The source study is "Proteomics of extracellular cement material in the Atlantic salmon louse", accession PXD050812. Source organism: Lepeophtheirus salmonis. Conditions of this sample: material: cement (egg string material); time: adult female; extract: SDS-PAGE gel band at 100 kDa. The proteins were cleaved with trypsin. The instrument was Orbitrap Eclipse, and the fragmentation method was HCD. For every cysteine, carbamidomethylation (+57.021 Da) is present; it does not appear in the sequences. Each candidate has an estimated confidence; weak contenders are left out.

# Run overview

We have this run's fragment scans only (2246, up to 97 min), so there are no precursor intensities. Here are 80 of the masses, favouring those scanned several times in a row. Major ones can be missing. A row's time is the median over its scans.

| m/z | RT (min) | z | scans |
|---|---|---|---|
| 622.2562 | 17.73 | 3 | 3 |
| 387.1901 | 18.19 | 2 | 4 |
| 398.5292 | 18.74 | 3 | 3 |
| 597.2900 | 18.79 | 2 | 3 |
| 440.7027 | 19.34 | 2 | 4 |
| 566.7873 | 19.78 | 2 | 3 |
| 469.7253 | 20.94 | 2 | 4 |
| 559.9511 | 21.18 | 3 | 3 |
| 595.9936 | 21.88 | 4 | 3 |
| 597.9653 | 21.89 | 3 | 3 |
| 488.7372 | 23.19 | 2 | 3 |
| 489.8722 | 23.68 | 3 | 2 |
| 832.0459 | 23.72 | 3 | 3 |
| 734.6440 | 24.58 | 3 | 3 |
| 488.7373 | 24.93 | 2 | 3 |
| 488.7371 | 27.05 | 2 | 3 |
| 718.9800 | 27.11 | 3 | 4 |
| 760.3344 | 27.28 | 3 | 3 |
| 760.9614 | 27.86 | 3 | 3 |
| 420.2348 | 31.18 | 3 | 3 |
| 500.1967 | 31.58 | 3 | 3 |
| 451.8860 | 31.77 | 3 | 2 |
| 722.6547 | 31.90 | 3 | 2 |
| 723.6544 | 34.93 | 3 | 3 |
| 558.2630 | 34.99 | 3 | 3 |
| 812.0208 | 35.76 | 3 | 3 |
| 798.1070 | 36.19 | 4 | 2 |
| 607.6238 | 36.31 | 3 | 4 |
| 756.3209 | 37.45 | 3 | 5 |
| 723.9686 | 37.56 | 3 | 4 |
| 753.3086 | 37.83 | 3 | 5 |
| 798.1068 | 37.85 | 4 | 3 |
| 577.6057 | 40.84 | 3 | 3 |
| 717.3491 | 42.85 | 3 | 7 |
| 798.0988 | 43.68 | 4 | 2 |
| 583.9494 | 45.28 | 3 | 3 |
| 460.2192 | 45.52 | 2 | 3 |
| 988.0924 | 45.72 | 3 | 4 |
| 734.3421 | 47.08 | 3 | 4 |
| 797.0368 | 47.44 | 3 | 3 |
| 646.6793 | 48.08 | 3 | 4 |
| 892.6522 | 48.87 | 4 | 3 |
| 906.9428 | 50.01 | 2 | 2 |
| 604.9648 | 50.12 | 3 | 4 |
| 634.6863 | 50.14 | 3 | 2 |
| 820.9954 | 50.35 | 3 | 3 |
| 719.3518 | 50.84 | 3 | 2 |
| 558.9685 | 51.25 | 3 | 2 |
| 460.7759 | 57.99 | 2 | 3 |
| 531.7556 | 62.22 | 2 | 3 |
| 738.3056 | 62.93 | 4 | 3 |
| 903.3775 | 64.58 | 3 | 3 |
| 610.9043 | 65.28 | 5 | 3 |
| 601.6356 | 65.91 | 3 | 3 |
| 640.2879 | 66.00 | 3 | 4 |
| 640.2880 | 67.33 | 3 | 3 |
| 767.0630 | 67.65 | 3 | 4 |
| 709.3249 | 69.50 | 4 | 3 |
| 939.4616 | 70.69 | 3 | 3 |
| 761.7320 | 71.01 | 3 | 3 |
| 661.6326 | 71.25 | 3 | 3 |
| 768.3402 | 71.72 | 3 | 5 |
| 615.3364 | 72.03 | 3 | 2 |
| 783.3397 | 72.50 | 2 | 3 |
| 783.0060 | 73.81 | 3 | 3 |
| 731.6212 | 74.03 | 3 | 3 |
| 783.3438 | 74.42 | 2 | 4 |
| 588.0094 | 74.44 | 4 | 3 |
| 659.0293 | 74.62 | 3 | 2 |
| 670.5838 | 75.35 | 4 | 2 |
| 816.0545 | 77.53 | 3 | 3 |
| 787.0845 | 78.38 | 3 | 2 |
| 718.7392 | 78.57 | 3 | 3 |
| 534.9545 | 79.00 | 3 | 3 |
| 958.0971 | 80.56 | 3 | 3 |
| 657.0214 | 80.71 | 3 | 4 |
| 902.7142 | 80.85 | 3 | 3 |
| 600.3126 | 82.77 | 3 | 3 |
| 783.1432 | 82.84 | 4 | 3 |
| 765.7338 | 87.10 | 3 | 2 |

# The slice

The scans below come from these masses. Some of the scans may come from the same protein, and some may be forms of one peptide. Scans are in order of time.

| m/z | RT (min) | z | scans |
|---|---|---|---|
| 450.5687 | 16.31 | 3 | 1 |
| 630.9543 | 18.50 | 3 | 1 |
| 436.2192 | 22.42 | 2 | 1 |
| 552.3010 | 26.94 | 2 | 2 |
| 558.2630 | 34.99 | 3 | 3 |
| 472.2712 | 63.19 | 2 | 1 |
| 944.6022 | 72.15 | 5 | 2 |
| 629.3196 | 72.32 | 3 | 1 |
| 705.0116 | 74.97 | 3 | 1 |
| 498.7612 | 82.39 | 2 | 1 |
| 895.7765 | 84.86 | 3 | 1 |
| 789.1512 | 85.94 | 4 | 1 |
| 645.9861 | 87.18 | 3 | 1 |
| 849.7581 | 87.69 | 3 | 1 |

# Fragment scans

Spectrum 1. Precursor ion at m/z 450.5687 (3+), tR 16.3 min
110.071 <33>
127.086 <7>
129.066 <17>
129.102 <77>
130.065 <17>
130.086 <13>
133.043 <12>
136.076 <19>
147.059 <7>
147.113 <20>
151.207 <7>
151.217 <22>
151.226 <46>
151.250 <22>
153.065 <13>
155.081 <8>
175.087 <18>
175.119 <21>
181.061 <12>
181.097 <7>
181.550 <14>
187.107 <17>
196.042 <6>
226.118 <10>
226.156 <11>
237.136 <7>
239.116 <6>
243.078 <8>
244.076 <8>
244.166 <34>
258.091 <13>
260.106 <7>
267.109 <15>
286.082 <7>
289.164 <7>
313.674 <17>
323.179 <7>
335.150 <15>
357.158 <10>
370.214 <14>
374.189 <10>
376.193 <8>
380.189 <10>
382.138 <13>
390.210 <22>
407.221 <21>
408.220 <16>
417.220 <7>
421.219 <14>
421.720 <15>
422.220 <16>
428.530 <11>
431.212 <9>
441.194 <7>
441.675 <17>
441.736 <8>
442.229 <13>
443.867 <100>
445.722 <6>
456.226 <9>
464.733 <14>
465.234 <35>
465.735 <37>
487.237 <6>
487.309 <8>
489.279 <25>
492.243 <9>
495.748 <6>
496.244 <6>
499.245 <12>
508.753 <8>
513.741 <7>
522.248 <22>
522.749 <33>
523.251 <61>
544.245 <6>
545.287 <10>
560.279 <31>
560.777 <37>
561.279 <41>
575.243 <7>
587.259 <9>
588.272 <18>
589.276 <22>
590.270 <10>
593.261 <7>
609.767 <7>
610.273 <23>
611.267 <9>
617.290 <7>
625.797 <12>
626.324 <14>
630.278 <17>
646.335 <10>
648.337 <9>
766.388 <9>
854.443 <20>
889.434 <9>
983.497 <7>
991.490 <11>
Rank 1: TKHEDIHVTNR
Chance of being right: 99%
From: Aminopeptidase (LSAA_11046, A0A7R8D263)
Labelled peaks: 175.119 is y1, 289.164 is y2, 390.210 is y3, 489.279 is y4, 313.674 is y5++, 370.214 is y6++, 854.443 is y7, 983.497 is y8, 492.243 is y8++, 560.777 is y9++, 374.189 is y9+++, 496.244 is b4, 611.267 is b5, 431.212 is b7++, 593.261 is b5-H2O, 110.071 is immonium H, 561.279 is y9++ M+1

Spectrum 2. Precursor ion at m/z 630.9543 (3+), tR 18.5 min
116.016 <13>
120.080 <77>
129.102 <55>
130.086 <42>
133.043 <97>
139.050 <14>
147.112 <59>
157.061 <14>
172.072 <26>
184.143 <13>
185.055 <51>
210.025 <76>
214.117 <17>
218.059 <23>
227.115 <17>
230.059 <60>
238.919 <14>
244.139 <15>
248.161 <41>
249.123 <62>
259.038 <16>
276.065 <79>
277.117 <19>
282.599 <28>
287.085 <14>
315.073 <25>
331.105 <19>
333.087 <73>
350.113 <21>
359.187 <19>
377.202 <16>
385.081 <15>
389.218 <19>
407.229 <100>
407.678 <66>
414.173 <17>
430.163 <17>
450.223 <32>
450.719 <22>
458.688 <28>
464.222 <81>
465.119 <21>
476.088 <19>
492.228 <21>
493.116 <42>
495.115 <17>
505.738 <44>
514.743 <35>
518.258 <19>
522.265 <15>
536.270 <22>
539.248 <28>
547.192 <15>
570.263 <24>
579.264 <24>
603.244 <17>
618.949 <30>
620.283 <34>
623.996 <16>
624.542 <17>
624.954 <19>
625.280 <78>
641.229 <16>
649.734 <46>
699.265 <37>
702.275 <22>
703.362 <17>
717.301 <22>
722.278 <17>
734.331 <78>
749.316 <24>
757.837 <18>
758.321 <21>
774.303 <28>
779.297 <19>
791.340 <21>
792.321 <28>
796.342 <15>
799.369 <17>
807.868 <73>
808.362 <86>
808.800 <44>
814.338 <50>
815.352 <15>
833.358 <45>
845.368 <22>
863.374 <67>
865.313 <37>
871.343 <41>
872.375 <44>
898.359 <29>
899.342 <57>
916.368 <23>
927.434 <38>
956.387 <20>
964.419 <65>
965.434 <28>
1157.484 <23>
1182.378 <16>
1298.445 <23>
Rank 1: FEHRDELTENQDETK
Chance of being right: 99%
From: Aminopeptidase (LSAA_11046, A0A7R8D263)
Labelled peaks: 147.112 is y1, 248.161 is y2, 377.202 is y3, 492.228 is y4, 620.283 is y5, 734.331 is y6, 863.374 is y7, 964.419 is y8, 539.248 is y9++, 807.868 is y13++, 872.375 is y14++, 277.117 is b2, 414.173 is b3, 814.338 is b6, 407.678 is b6++, 927.434 is b7, 464.222 is b7++, 514.743 is b8++, 579.264 is b9++, 757.837 is b12++, 129.102 is y1-H2O, 130.086 is y1-NH3, 359.187 is y3-H2O, 717.301 is y6-NH3, 845.368 is y7-H2O, 799.369 is y13-NH3++, 796.342 is b6-H2O, 505.738 is b8-H2O++, 570.263 is b9-H2O++, 749.316 is b12-NH3++, 249.123 is a2, 624.954 is parent-H2O+++, 625.280 is parent-NH3+++, 120.080 is immonium F

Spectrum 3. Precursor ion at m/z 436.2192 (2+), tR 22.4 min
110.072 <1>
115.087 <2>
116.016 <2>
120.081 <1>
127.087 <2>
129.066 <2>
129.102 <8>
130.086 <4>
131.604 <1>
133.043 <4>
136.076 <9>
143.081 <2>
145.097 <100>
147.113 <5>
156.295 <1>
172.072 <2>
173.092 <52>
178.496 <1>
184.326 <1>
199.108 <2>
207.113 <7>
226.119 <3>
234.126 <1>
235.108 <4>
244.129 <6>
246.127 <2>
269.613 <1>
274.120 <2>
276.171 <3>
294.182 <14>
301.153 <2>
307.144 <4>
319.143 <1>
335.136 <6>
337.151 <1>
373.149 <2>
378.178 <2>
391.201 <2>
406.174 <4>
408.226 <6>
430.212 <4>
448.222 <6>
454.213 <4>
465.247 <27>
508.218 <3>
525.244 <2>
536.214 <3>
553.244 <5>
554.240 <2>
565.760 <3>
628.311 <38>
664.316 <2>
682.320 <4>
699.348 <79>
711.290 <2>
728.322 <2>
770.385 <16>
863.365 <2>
Rank 1: TAAYGNFK
Chance of being right: 99%
From: Aminopeptidase (LSAA_11046, A0A7R8D263)
Labelled peaks: 147.113 is y1, 294.182 is y2, 408.226 is y3, 465.247 is y4, 628.311 is y5, 699.348 is y6, 770.385 is y7, 173.092 is b2, 244.129 is b3, 129.102 is y1-H2O, 130.086 is y1-NH3, 276.171 is y2-H2O, 391.201 is y3-NH3, 448.222 is y4-NH3, 682.320 is y6-NH3, 226.119 is b3-H2O, 145.097 is a2, 115.087 is int. AA-CO, 143.081 is int. AA, 172.072 is int. GN, 207.113 is int. AY-CO, 235.108 is int. AY, 319.143 is int. GNF, 335.136 is int. YGN, 406.174 is int. AYGN, 120.081 is immonium F, 136.076 is immonium Y

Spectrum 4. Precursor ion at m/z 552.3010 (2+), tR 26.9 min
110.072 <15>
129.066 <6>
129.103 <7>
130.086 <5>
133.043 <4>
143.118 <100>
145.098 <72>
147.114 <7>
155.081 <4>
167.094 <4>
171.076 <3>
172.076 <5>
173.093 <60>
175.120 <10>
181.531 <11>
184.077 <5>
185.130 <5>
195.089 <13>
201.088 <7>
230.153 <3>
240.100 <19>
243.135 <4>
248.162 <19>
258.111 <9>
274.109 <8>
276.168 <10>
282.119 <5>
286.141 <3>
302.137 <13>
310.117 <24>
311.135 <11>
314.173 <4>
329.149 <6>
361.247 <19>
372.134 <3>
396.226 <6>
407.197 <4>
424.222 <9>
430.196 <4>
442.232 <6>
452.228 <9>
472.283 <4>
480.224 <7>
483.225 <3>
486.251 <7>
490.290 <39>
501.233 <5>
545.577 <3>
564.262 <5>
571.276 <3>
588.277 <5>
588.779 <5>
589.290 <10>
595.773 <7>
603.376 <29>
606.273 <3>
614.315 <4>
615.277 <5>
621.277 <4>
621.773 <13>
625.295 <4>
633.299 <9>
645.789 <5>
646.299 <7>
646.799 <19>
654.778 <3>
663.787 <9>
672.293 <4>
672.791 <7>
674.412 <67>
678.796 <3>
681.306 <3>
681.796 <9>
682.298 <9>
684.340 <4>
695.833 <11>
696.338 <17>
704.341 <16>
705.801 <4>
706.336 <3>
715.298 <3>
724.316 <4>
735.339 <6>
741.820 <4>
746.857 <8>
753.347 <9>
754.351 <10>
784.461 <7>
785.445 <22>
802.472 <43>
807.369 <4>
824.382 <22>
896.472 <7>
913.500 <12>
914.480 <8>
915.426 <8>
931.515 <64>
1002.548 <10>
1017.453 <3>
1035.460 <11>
Rank 1: TAEQAIEITK
Chance of being right: 99%
From: Aminopeptidase (LSAA_11046, A0A7R8D263)
Labelled peaks: 147.114 is y1, 248.162 is y2, 361.247 is y3, 490.290 is y4, 603.376 is y5, 674.412 is y6, 802.472 is y7, 931.515 is y8, 1002.548 is y9, 173.093 is b2, 302.137 is b3, 430.196 is b4, 501.233 is b5, 614.315 is b6, 129.103 is y1-H2O, 130.086 is y1-NH3, 230.153 is y2-H2O, 472.283 is y4-H2O, 784.461 is y7-H2O, 785.445 is y7-NH3, 913.500 is y8-H2O, 914.480 is y8-NH3, 155.081 is b2-H2O, 483.225 is b5-H2O, 145.098 is a2, 185.130 is int. AI, 201.088 is int. AE, 240.100 is int. EQ-H2O, 243.135 is int. IE, 258.111 is int. EQ, 311.135 is int. AEQ-H2O, 314.173 is int. AIE, 329.149 is int. AEQ, 442.232 is int. EQAI

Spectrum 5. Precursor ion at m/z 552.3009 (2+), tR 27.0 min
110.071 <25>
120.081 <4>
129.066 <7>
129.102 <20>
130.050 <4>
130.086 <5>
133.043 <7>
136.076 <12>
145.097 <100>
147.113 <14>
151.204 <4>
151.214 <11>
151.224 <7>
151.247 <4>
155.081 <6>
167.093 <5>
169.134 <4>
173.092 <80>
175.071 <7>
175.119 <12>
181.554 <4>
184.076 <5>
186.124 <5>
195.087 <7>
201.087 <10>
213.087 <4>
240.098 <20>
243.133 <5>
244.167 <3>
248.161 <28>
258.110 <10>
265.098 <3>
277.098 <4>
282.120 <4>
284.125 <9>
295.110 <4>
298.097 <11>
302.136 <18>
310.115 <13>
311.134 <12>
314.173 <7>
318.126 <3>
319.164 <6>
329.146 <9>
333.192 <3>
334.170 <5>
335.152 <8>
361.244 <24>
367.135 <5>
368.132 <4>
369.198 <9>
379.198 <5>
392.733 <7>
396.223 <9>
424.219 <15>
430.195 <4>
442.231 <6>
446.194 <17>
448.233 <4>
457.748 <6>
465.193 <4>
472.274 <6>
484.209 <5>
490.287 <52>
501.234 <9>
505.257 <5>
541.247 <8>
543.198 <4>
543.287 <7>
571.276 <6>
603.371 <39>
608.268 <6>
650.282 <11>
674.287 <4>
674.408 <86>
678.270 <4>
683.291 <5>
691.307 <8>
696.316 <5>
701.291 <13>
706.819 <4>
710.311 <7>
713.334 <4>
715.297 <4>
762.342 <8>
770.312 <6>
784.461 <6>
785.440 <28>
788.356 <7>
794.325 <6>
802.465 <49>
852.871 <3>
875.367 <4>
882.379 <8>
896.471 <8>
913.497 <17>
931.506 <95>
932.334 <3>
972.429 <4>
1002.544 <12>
The same precursor as scan 4 and at about the same time. Recurring here: that scan's y2, y3, y4, y5, y6, y7, y8 and y9.
Rank 1: TAEQAIEITK
Chance of being right: 99%
From: Aminopeptidase (LSAA_11046, A0A7R8D263)
Labelled peaks: 147.113 is y1, 248.161 is y2, 361.244 is y3, 490.287 is y4, 603.371 is y5, 674.408 is y6, 802.465 is y7, 931.506 is y8, 1002.544 is y9, 173.092 is b2, 302.136 is b3, 430.195 is b4, 501.234 is b5, 129.102 is y1-H2O, 130.086 is y1-NH3, 472.274 is y4-H2O, 784.461 is y7-H2O, 785.440 is y7-NH3, 392.733 is y7-H2O++, 913.497 is y8-H2O, 457.748 is y8-NH3++, 155.081 is b2-H2O, 284.125 is b3-H2O, 484.209 is b5-NH3, 145.097 is a2, 201.087 is int. AE, 240.098 is int. EQ-H2O, 243.133 is int. IE, 258.110 is int. EQ, 311.134 is int. AEQ-H2O, 314.173 is int. AIE, 329.146 is int. AEQ, 442.231 is int. EQAI

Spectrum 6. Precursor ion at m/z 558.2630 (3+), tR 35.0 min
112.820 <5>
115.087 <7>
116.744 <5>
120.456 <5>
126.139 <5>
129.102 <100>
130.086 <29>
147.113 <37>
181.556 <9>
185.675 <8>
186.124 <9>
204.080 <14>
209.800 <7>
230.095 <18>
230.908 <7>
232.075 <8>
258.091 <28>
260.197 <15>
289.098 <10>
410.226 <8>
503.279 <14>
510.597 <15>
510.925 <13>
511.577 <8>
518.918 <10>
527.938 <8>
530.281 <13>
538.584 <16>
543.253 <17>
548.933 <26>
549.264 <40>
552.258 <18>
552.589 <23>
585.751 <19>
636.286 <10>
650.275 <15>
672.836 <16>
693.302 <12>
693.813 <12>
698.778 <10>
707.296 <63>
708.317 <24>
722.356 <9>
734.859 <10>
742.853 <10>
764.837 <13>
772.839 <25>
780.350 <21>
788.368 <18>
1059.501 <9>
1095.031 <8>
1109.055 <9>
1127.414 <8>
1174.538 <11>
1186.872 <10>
Rank 1: IDASM[Oxidation]DSSTVFENIK
Chance of being right: 90%
From: Adenylate kinase 2, mitochondrial (KAD2, D3PHI3)
Labelled peaks: 147.113 is y1, 260.197 is y2, 503.279 is y4, 780.350 is y14++, 129.102 is y1-H2O, 130.086 is y1-NH3, 552.258 is parent-H2O+++, 552.589 is parent-NH3+++

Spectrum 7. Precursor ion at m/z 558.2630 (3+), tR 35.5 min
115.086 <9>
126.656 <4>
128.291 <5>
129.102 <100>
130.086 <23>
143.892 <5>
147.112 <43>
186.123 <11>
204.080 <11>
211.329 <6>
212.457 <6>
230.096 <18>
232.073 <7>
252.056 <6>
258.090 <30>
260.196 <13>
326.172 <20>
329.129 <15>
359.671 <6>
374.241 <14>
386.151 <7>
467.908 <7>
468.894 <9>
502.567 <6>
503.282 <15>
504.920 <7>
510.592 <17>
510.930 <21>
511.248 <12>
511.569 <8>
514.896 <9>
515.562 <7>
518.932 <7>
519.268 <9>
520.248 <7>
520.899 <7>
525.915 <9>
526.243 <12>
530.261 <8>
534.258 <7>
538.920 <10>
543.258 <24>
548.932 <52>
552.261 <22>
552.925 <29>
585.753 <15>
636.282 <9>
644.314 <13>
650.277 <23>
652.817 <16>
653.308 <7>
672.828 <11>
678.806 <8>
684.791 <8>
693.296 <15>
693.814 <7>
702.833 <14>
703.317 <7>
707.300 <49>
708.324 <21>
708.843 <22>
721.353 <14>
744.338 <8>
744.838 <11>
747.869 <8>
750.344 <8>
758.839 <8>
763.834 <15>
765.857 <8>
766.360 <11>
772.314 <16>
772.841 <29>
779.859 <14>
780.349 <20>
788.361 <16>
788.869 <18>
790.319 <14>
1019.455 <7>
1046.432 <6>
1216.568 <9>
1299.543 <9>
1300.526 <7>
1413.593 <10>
The same precursor as scan 6. Recurring here: scan 6's y1, y2, y4 and y14++.
Rank 1: IDASM[Oxidation]DSSTVFENIK
Chance of being right: 90%
From: Adenylate kinase 2, mitochondrial (KAD2, D3PHI3)
Labelled peaks: 147.112 is y1, 260.196 is y2, 374.241 is y3, 503.282 is y4, 780.349 is y14++, 1299.543 is b12, 1413.593 is b13, 129.102 is y1-H2O, 130.086 is y1-NH3, 678.806 is y12-NH3++, 552.261 is parent-H2O+++

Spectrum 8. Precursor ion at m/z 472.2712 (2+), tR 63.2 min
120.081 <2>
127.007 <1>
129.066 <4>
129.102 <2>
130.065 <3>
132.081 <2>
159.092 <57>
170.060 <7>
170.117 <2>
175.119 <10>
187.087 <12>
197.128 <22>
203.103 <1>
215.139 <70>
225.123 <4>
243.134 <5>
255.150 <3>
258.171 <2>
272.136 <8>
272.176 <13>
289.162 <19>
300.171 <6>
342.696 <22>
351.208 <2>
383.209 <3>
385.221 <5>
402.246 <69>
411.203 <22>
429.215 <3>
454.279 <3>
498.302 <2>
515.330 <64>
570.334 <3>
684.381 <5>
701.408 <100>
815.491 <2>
Rank 1: EIWLLNR
Chance of being right: 99%
From: Aminopeptidase (LSAA_11046, A0A7R8D263)
Labelled peaks: 175.119 is y1, 289.162 is y2, 402.246 is y3, 515.330 is y4, 258.171 is y4++, 701.408 is y5, 351.208 is y5++, 243.134 is b2, 429.215 is b3, 272.136 is y2-NH3, 385.221 is y3-NH3, 498.302 is y4-NH3, 684.381 is y5-NH3, 342.696 is y5-NH3++, 225.123 is b2-H2O, 411.203 is b3-H2O, 215.139 is a2, 272.176 is int. IW-CO, 300.171 is int. IW, 159.092 is immonium W

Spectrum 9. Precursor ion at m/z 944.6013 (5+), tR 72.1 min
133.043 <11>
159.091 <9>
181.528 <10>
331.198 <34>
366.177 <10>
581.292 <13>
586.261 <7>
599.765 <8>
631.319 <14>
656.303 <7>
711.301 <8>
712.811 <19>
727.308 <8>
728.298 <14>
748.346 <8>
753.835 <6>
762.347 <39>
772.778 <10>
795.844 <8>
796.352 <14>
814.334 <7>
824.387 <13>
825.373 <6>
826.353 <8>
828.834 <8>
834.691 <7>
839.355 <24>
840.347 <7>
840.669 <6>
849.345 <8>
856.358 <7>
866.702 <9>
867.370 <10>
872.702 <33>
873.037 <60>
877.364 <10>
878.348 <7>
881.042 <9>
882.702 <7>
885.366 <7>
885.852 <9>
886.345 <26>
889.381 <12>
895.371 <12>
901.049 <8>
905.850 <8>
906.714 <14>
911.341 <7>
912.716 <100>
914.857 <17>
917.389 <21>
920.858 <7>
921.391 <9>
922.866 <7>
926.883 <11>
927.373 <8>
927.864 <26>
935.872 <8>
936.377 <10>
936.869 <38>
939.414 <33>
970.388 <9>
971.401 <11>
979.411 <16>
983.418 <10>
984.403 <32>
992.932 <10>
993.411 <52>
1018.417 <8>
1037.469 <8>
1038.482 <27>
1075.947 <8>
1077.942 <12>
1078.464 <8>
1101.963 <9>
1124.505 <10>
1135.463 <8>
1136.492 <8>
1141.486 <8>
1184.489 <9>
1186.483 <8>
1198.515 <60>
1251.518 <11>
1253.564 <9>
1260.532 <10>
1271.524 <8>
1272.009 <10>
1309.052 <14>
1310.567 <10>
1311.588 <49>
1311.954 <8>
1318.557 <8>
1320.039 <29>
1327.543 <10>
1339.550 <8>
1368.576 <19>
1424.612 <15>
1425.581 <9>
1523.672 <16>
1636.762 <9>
Rank 1: unknown
Several fragments fit a peptide of similar m/z: LTDRYICDSEGNVICVDGWSYPSK [z=3] - 331.198 is y3, 581.292 is y5, 1037.469 is b8, 1124.505 is b9, 1198.515 is y10, 1310.567 is b11, 1424.612 is b12, 1523.672 is b13, 1636.762 is b14

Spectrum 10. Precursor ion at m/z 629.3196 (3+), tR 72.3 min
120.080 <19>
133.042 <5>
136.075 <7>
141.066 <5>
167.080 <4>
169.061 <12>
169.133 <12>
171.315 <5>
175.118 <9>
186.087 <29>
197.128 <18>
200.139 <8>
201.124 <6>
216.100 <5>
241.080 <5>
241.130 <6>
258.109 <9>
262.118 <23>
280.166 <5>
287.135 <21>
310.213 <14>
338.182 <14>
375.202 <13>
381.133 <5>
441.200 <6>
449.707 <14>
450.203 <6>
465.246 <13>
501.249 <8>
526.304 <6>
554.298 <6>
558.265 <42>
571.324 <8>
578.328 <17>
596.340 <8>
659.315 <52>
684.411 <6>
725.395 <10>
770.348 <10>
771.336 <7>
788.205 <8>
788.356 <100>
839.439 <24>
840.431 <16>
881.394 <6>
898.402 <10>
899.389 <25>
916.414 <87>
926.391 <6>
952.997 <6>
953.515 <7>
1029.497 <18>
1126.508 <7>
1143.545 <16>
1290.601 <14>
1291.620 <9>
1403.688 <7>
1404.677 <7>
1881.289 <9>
Rank 1: ANTPVIFNIQETGYYR
Chance of being right: 99%
From: Aminopeptidase (LSAA_11046, A0A7R8D263)
Labelled peaks: 175.118 is y1, 338.182 is y2, 501.249 is y3, 558.265 is y4, 659.315 is y5, 788.356 is y6, 916.414 is y7, 1029.497 is y8, 1143.545 is y9, 1290.601 is y10, 1403.688 is y11, 186.087 is b2, 287.135 is b3, 596.340 is b6, 770.348 is y6-H2O, 771.336 is y6-NH3, 898.402 is y7-H2O, 899.389 is y7-NH3, 449.707 is y7-H2O++, 450.203 is y7-NH3++, 1126.508 is y9-NH3, 169.061 is b2-NH3, 465.246 is b5-H2O, 578.328 is b6-H2O, 725.395 is b7-H2O, 839.439 is b8-H2O, 840.431 is b8-NH3, 953.515 is b9-NH3, 169.133 is int. PV-CO, 197.128 is int. PV, 258.109 is int. QE, 262.118 is int. FN, 310.213 is int. PVI, 375.202 is int. IFN, 571.324 is int. PVIFN, 684.411 is int. PVIFNI, 120.080 is immonium F, 136.075 is immonium Y

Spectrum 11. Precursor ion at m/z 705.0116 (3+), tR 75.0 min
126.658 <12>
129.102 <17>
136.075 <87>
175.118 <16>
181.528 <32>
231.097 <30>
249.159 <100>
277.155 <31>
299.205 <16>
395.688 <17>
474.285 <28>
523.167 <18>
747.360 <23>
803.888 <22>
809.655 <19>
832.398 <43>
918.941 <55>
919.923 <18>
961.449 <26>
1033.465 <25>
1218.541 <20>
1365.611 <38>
Rank 1: YLTELKFDAAEQDDLWR
Chance of being right: 99%
From: Aminopeptidase (LSAA_11046, A0A7R8D263)
Labelled peaks: 175.118 is y1, 474.285 is y3, 832.398 is y6, 961.449 is y7, 1218.541 is y10, 1365.611 is y11, 747.360 is y12++, 803.888 is y13++, 918.941 is y15++, 277.155 is b2, 249.159 is a2, 231.097 is int. TE, 136.075 is immonium Y

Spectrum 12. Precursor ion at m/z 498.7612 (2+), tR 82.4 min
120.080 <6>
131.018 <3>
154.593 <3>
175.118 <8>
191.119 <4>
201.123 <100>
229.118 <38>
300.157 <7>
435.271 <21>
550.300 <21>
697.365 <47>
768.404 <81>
Rank 1: DLAFDFIR
Chance of being right: 99%
From: Aminopeptidase (LSAA_11046, A0A7R8D263)
Labelled peaks: 175.118 is y1, 435.271 is y3, 550.300 is y4, 697.365 is y5, 768.404 is y6, 229.118 is b2, 300.157 is b3, 201.123 is a2, 120.080 is immonium F

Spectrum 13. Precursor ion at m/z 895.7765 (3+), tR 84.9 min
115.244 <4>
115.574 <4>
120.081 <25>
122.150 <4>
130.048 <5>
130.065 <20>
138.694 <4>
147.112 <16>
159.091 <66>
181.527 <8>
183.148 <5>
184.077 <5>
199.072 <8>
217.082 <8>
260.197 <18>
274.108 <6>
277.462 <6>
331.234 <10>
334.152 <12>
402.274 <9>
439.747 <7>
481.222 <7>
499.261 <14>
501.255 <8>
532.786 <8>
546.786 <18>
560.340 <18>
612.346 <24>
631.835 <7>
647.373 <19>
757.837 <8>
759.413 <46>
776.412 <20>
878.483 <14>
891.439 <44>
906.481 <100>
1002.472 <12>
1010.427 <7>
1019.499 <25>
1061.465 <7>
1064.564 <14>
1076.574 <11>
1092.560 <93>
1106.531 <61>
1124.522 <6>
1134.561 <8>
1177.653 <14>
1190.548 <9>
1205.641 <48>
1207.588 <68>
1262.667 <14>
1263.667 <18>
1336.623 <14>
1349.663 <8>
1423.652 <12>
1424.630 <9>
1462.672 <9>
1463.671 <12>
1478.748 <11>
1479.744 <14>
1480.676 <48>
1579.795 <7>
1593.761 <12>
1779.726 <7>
Rank 1: LRNDIFFWLGSETSQDESGTAAIK
Chance of being right: 99%
From: Gelsolin-like domain-containing protein (A0A0K2UCV6)
Labelled peaks: 147.112 is y1, 260.197 is y2, 331.234 is y3, 402.274 is y4, 560.340 is y6, 647.373 is y7, 776.412 is y8, 891.439 is y9, 1019.499 is y10, 1106.531 is y11, 1207.588 is y12, 1336.623 is y13, 1423.652 is y14, 1480.676 is y15, 1593.761 is y16, 499.261 is b4, 612.346 is b5, 759.413 is b6, 906.481 is b7, 1092.560 is b8, 546.786 is b8++, 1205.641 is b9, 1262.667 is b10, 631.835 is b10++, 1478.748 is b12, 1579.795 is b13, 1002.472 is y10-NH3, 1190.548 is y12-NH3, 1462.672 is y15-H2O, 878.483 is a7, 1064.564 is a8, 1177.653 is a9, 199.072 is int. SE-H2O, 217.082 is int. SE, 334.152 is int. FW, 481.222 is int. FFW, 120.081 is immonium F, 159.091 is immonium W, 1263.667 is b10 M+1, 1463.671 is y15-H2O M+1, 1479.744 is b12 M+1

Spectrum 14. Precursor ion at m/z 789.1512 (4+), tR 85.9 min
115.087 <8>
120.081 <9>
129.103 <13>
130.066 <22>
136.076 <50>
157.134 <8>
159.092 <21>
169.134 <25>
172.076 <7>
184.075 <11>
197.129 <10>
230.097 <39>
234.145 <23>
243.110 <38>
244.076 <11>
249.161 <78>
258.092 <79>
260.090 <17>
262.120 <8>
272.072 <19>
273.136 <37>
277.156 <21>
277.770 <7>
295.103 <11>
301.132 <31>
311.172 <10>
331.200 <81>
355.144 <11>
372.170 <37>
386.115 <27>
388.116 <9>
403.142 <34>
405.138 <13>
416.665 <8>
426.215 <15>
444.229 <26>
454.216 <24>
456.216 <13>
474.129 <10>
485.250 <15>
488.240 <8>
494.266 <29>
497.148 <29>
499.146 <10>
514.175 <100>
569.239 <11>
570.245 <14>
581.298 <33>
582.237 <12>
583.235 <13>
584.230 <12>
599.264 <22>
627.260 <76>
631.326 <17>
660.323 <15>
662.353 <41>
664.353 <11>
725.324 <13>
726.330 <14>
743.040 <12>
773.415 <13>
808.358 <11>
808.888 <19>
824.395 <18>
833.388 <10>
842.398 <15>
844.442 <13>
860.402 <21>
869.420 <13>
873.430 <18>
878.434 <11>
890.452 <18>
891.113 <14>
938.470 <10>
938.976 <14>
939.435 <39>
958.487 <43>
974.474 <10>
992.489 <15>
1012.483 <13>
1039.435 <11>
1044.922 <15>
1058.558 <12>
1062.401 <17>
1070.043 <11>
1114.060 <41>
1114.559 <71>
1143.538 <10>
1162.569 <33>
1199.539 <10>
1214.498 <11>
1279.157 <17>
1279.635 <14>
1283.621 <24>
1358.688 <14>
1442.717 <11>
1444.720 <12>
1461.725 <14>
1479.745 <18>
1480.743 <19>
Rank 1: NWALLDTIPLRPNDSENFVNALYQHGR
Chance of being right: 90%
From: ELF2C (LSAA_14196, A0A7R8HCX9)
Labelled peaks: 660.323 is y5, 773.415 is y6, 844.442 is y7, 958.487 is y8, 1114.060 is y19++, 743.040 is y19+++, 890.452 is y23+++, 301.132 is b2, 372.170 is b3, 485.250 is b4, 1461.725 is b25++, 355.144 is b3-NH3, 581.298 is b5-NH3, 273.136 is a2, 120.081 is immonium F, 136.076 is immonium Y, 159.092 is immonium W, 1114.559 is y19++ M+1

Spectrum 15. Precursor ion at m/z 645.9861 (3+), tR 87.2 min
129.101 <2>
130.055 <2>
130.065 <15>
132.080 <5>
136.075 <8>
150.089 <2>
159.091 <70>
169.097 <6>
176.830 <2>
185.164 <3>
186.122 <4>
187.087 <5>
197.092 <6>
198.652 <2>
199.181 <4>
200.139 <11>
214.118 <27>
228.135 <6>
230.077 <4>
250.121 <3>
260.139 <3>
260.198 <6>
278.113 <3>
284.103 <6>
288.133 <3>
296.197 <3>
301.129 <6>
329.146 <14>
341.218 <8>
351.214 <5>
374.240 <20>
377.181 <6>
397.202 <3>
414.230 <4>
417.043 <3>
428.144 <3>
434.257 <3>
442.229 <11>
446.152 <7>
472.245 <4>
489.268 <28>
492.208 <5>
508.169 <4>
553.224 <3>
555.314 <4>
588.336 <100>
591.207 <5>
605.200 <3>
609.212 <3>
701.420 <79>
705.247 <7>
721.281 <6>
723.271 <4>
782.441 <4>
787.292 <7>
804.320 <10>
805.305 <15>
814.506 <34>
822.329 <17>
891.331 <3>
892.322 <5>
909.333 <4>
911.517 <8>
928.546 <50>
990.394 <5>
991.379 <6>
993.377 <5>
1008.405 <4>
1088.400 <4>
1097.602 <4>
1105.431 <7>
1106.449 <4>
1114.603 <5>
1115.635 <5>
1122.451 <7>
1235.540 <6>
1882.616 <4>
Rank 1: VNYDDNTWNLIVDNLK
Chance of being right: 99%
From: Aminopeptidase (LSAA_11046, A0A7R8D263)
Labelled peaks: 260.198 is y2, 374.240 is y3, 489.268 is y4, 588.336 is y5, 701.420 is y6, 351.214 is y6++, 814.506 is y7, 928.546 is y8, 214.118 is b2, 377.181 is b3, 492.208 is b4, 721.281 is b6, 822.329 is b7, 1008.405 is b8, 1122.451 is b9, 1235.540 is b10, 472.245 is y4-NH3, 911.517 is y8-NH3, 1097.602 is y9-NH3, 197.092 is b2-NH3, 804.320 is b7-H2O, 805.305 is b7-NH3, 990.394 is b8-H2O, 991.379 is b8-NH3, 1105.431 is b9-NH3, 186.122 is a2, 200.139 is int. NL-CO, 228.135 is int. NL, 230.077 is int. DN, 250.121 is int. NY-CO, 260.139 is int. TW-CO, 278.113 is int. NY, 288.133 is int. TW, 301.129 is int. WN, 329.146 is int. VDN, 341.218 is int. NLI, 442.229 is int. IVDN, 446.152 is int. DDNT, 508.169 is int. NYDD, 136.075 is immonium Y, 159.091 is immonium W

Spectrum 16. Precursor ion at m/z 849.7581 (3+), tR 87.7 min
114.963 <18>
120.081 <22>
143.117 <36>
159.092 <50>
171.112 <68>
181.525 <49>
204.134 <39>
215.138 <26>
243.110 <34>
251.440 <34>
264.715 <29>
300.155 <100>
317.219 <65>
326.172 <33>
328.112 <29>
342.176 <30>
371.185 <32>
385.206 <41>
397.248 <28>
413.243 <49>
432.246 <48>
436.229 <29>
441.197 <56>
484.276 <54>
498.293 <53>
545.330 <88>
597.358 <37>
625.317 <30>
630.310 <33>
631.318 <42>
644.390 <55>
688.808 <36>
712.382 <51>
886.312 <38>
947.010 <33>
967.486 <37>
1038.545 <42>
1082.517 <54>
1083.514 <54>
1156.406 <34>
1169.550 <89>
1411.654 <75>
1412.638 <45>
Rank 1: VAEIALDPDLVNQSDCYVLDLGK
Chance of being right: 99%
From: Gelsolin-like domain-containing protein (A0A0K2UCV6)
Labelled peaks: 204.134 is y2, 317.219 is y3, 432.246 is y4, 545.330 is y5, 644.390 is y6, 967.486 is y8, 1082.517 is y9, 1169.550 is y10, 1411.654 is y12, 171.112 is b2, 300.155 is b3, 413.243 is b4, 484.276 is b5, 597.358 is b6, 712.382 is b7, 143.117 is a2, 243.110 is int. NQ, 326.172 is int. LDP, 328.112 is int. DPD, 342.176 is int. VNQ, 385.206 is int. AEIA, 441.197 is int. LDPD, 1083.514 is y9 M+1

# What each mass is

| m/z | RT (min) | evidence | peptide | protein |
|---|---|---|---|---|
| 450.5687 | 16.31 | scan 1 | TKHEDIHVTNR | Aminopeptidase (A0A7R8D263) |
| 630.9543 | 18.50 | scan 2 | FEHRDELTENQDETK | Aminopeptidase (A0A7R8D263) |
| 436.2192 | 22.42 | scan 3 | TAAYGNFK | Aminopeptidase (A0A7R8D263) |
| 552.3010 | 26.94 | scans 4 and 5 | TAEQAIEITK | Aminopeptidase (A0A7R8D263) |
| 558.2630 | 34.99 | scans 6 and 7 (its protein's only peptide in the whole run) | IDASM[Oxidation]DSSTVFENIK | KAD2 (rests on one peptide) |
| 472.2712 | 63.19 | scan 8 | EIWLLNR | Aminopeptidase (A0A7R8D263) |
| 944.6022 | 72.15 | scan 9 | unassigned | - |
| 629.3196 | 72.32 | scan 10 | ANTPVIFNIQETGYYR | Aminopeptidase (A0A7R8D263) |
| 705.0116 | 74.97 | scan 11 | YLTELKFDAAEQDDLWR | Aminopeptidase (A0A7R8D263) |
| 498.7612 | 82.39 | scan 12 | DLAFDFIR | Aminopeptidase (A0A7R8D263) |
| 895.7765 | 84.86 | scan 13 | LRNDIFFWLGSETSQDESGTAAIK | Gelsolin-like domain-containing protein (A0A0K2UCV6) |
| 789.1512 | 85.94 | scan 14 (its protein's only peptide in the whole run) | NWALLDTIPLRPNDSENFVNALYQHGR | ELF2C (A0A7R8HCX9) (rests on one peptide) |
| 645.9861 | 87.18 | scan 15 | VNYDDNTWNLIVDNLK | Aminopeptidase (A0A7R8D263) |
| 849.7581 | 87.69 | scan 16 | VAEIALDPDLVNQSDCYVLDLGK | Gelsolin-like domain-containing protein (A0A0K2UCV6) |

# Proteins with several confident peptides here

- Scans 1, 2, 3, 4, 5, 8, 10, 11, 12 and 15: 9 peptides of Aminopeptidase (LSAA_11046, A0A7R8D263). These scans cover residues 346-360, 559-575, 630-672, 726-733, 847-853, 885-892 and 922-931 of its 950 residues.
- Scans 13 and 16: 2 peptides of Gelsolin-like domain-containing protein (A0A0K2UCV6). These scans cover residues 51-74 and 142-164 of its 713 residues.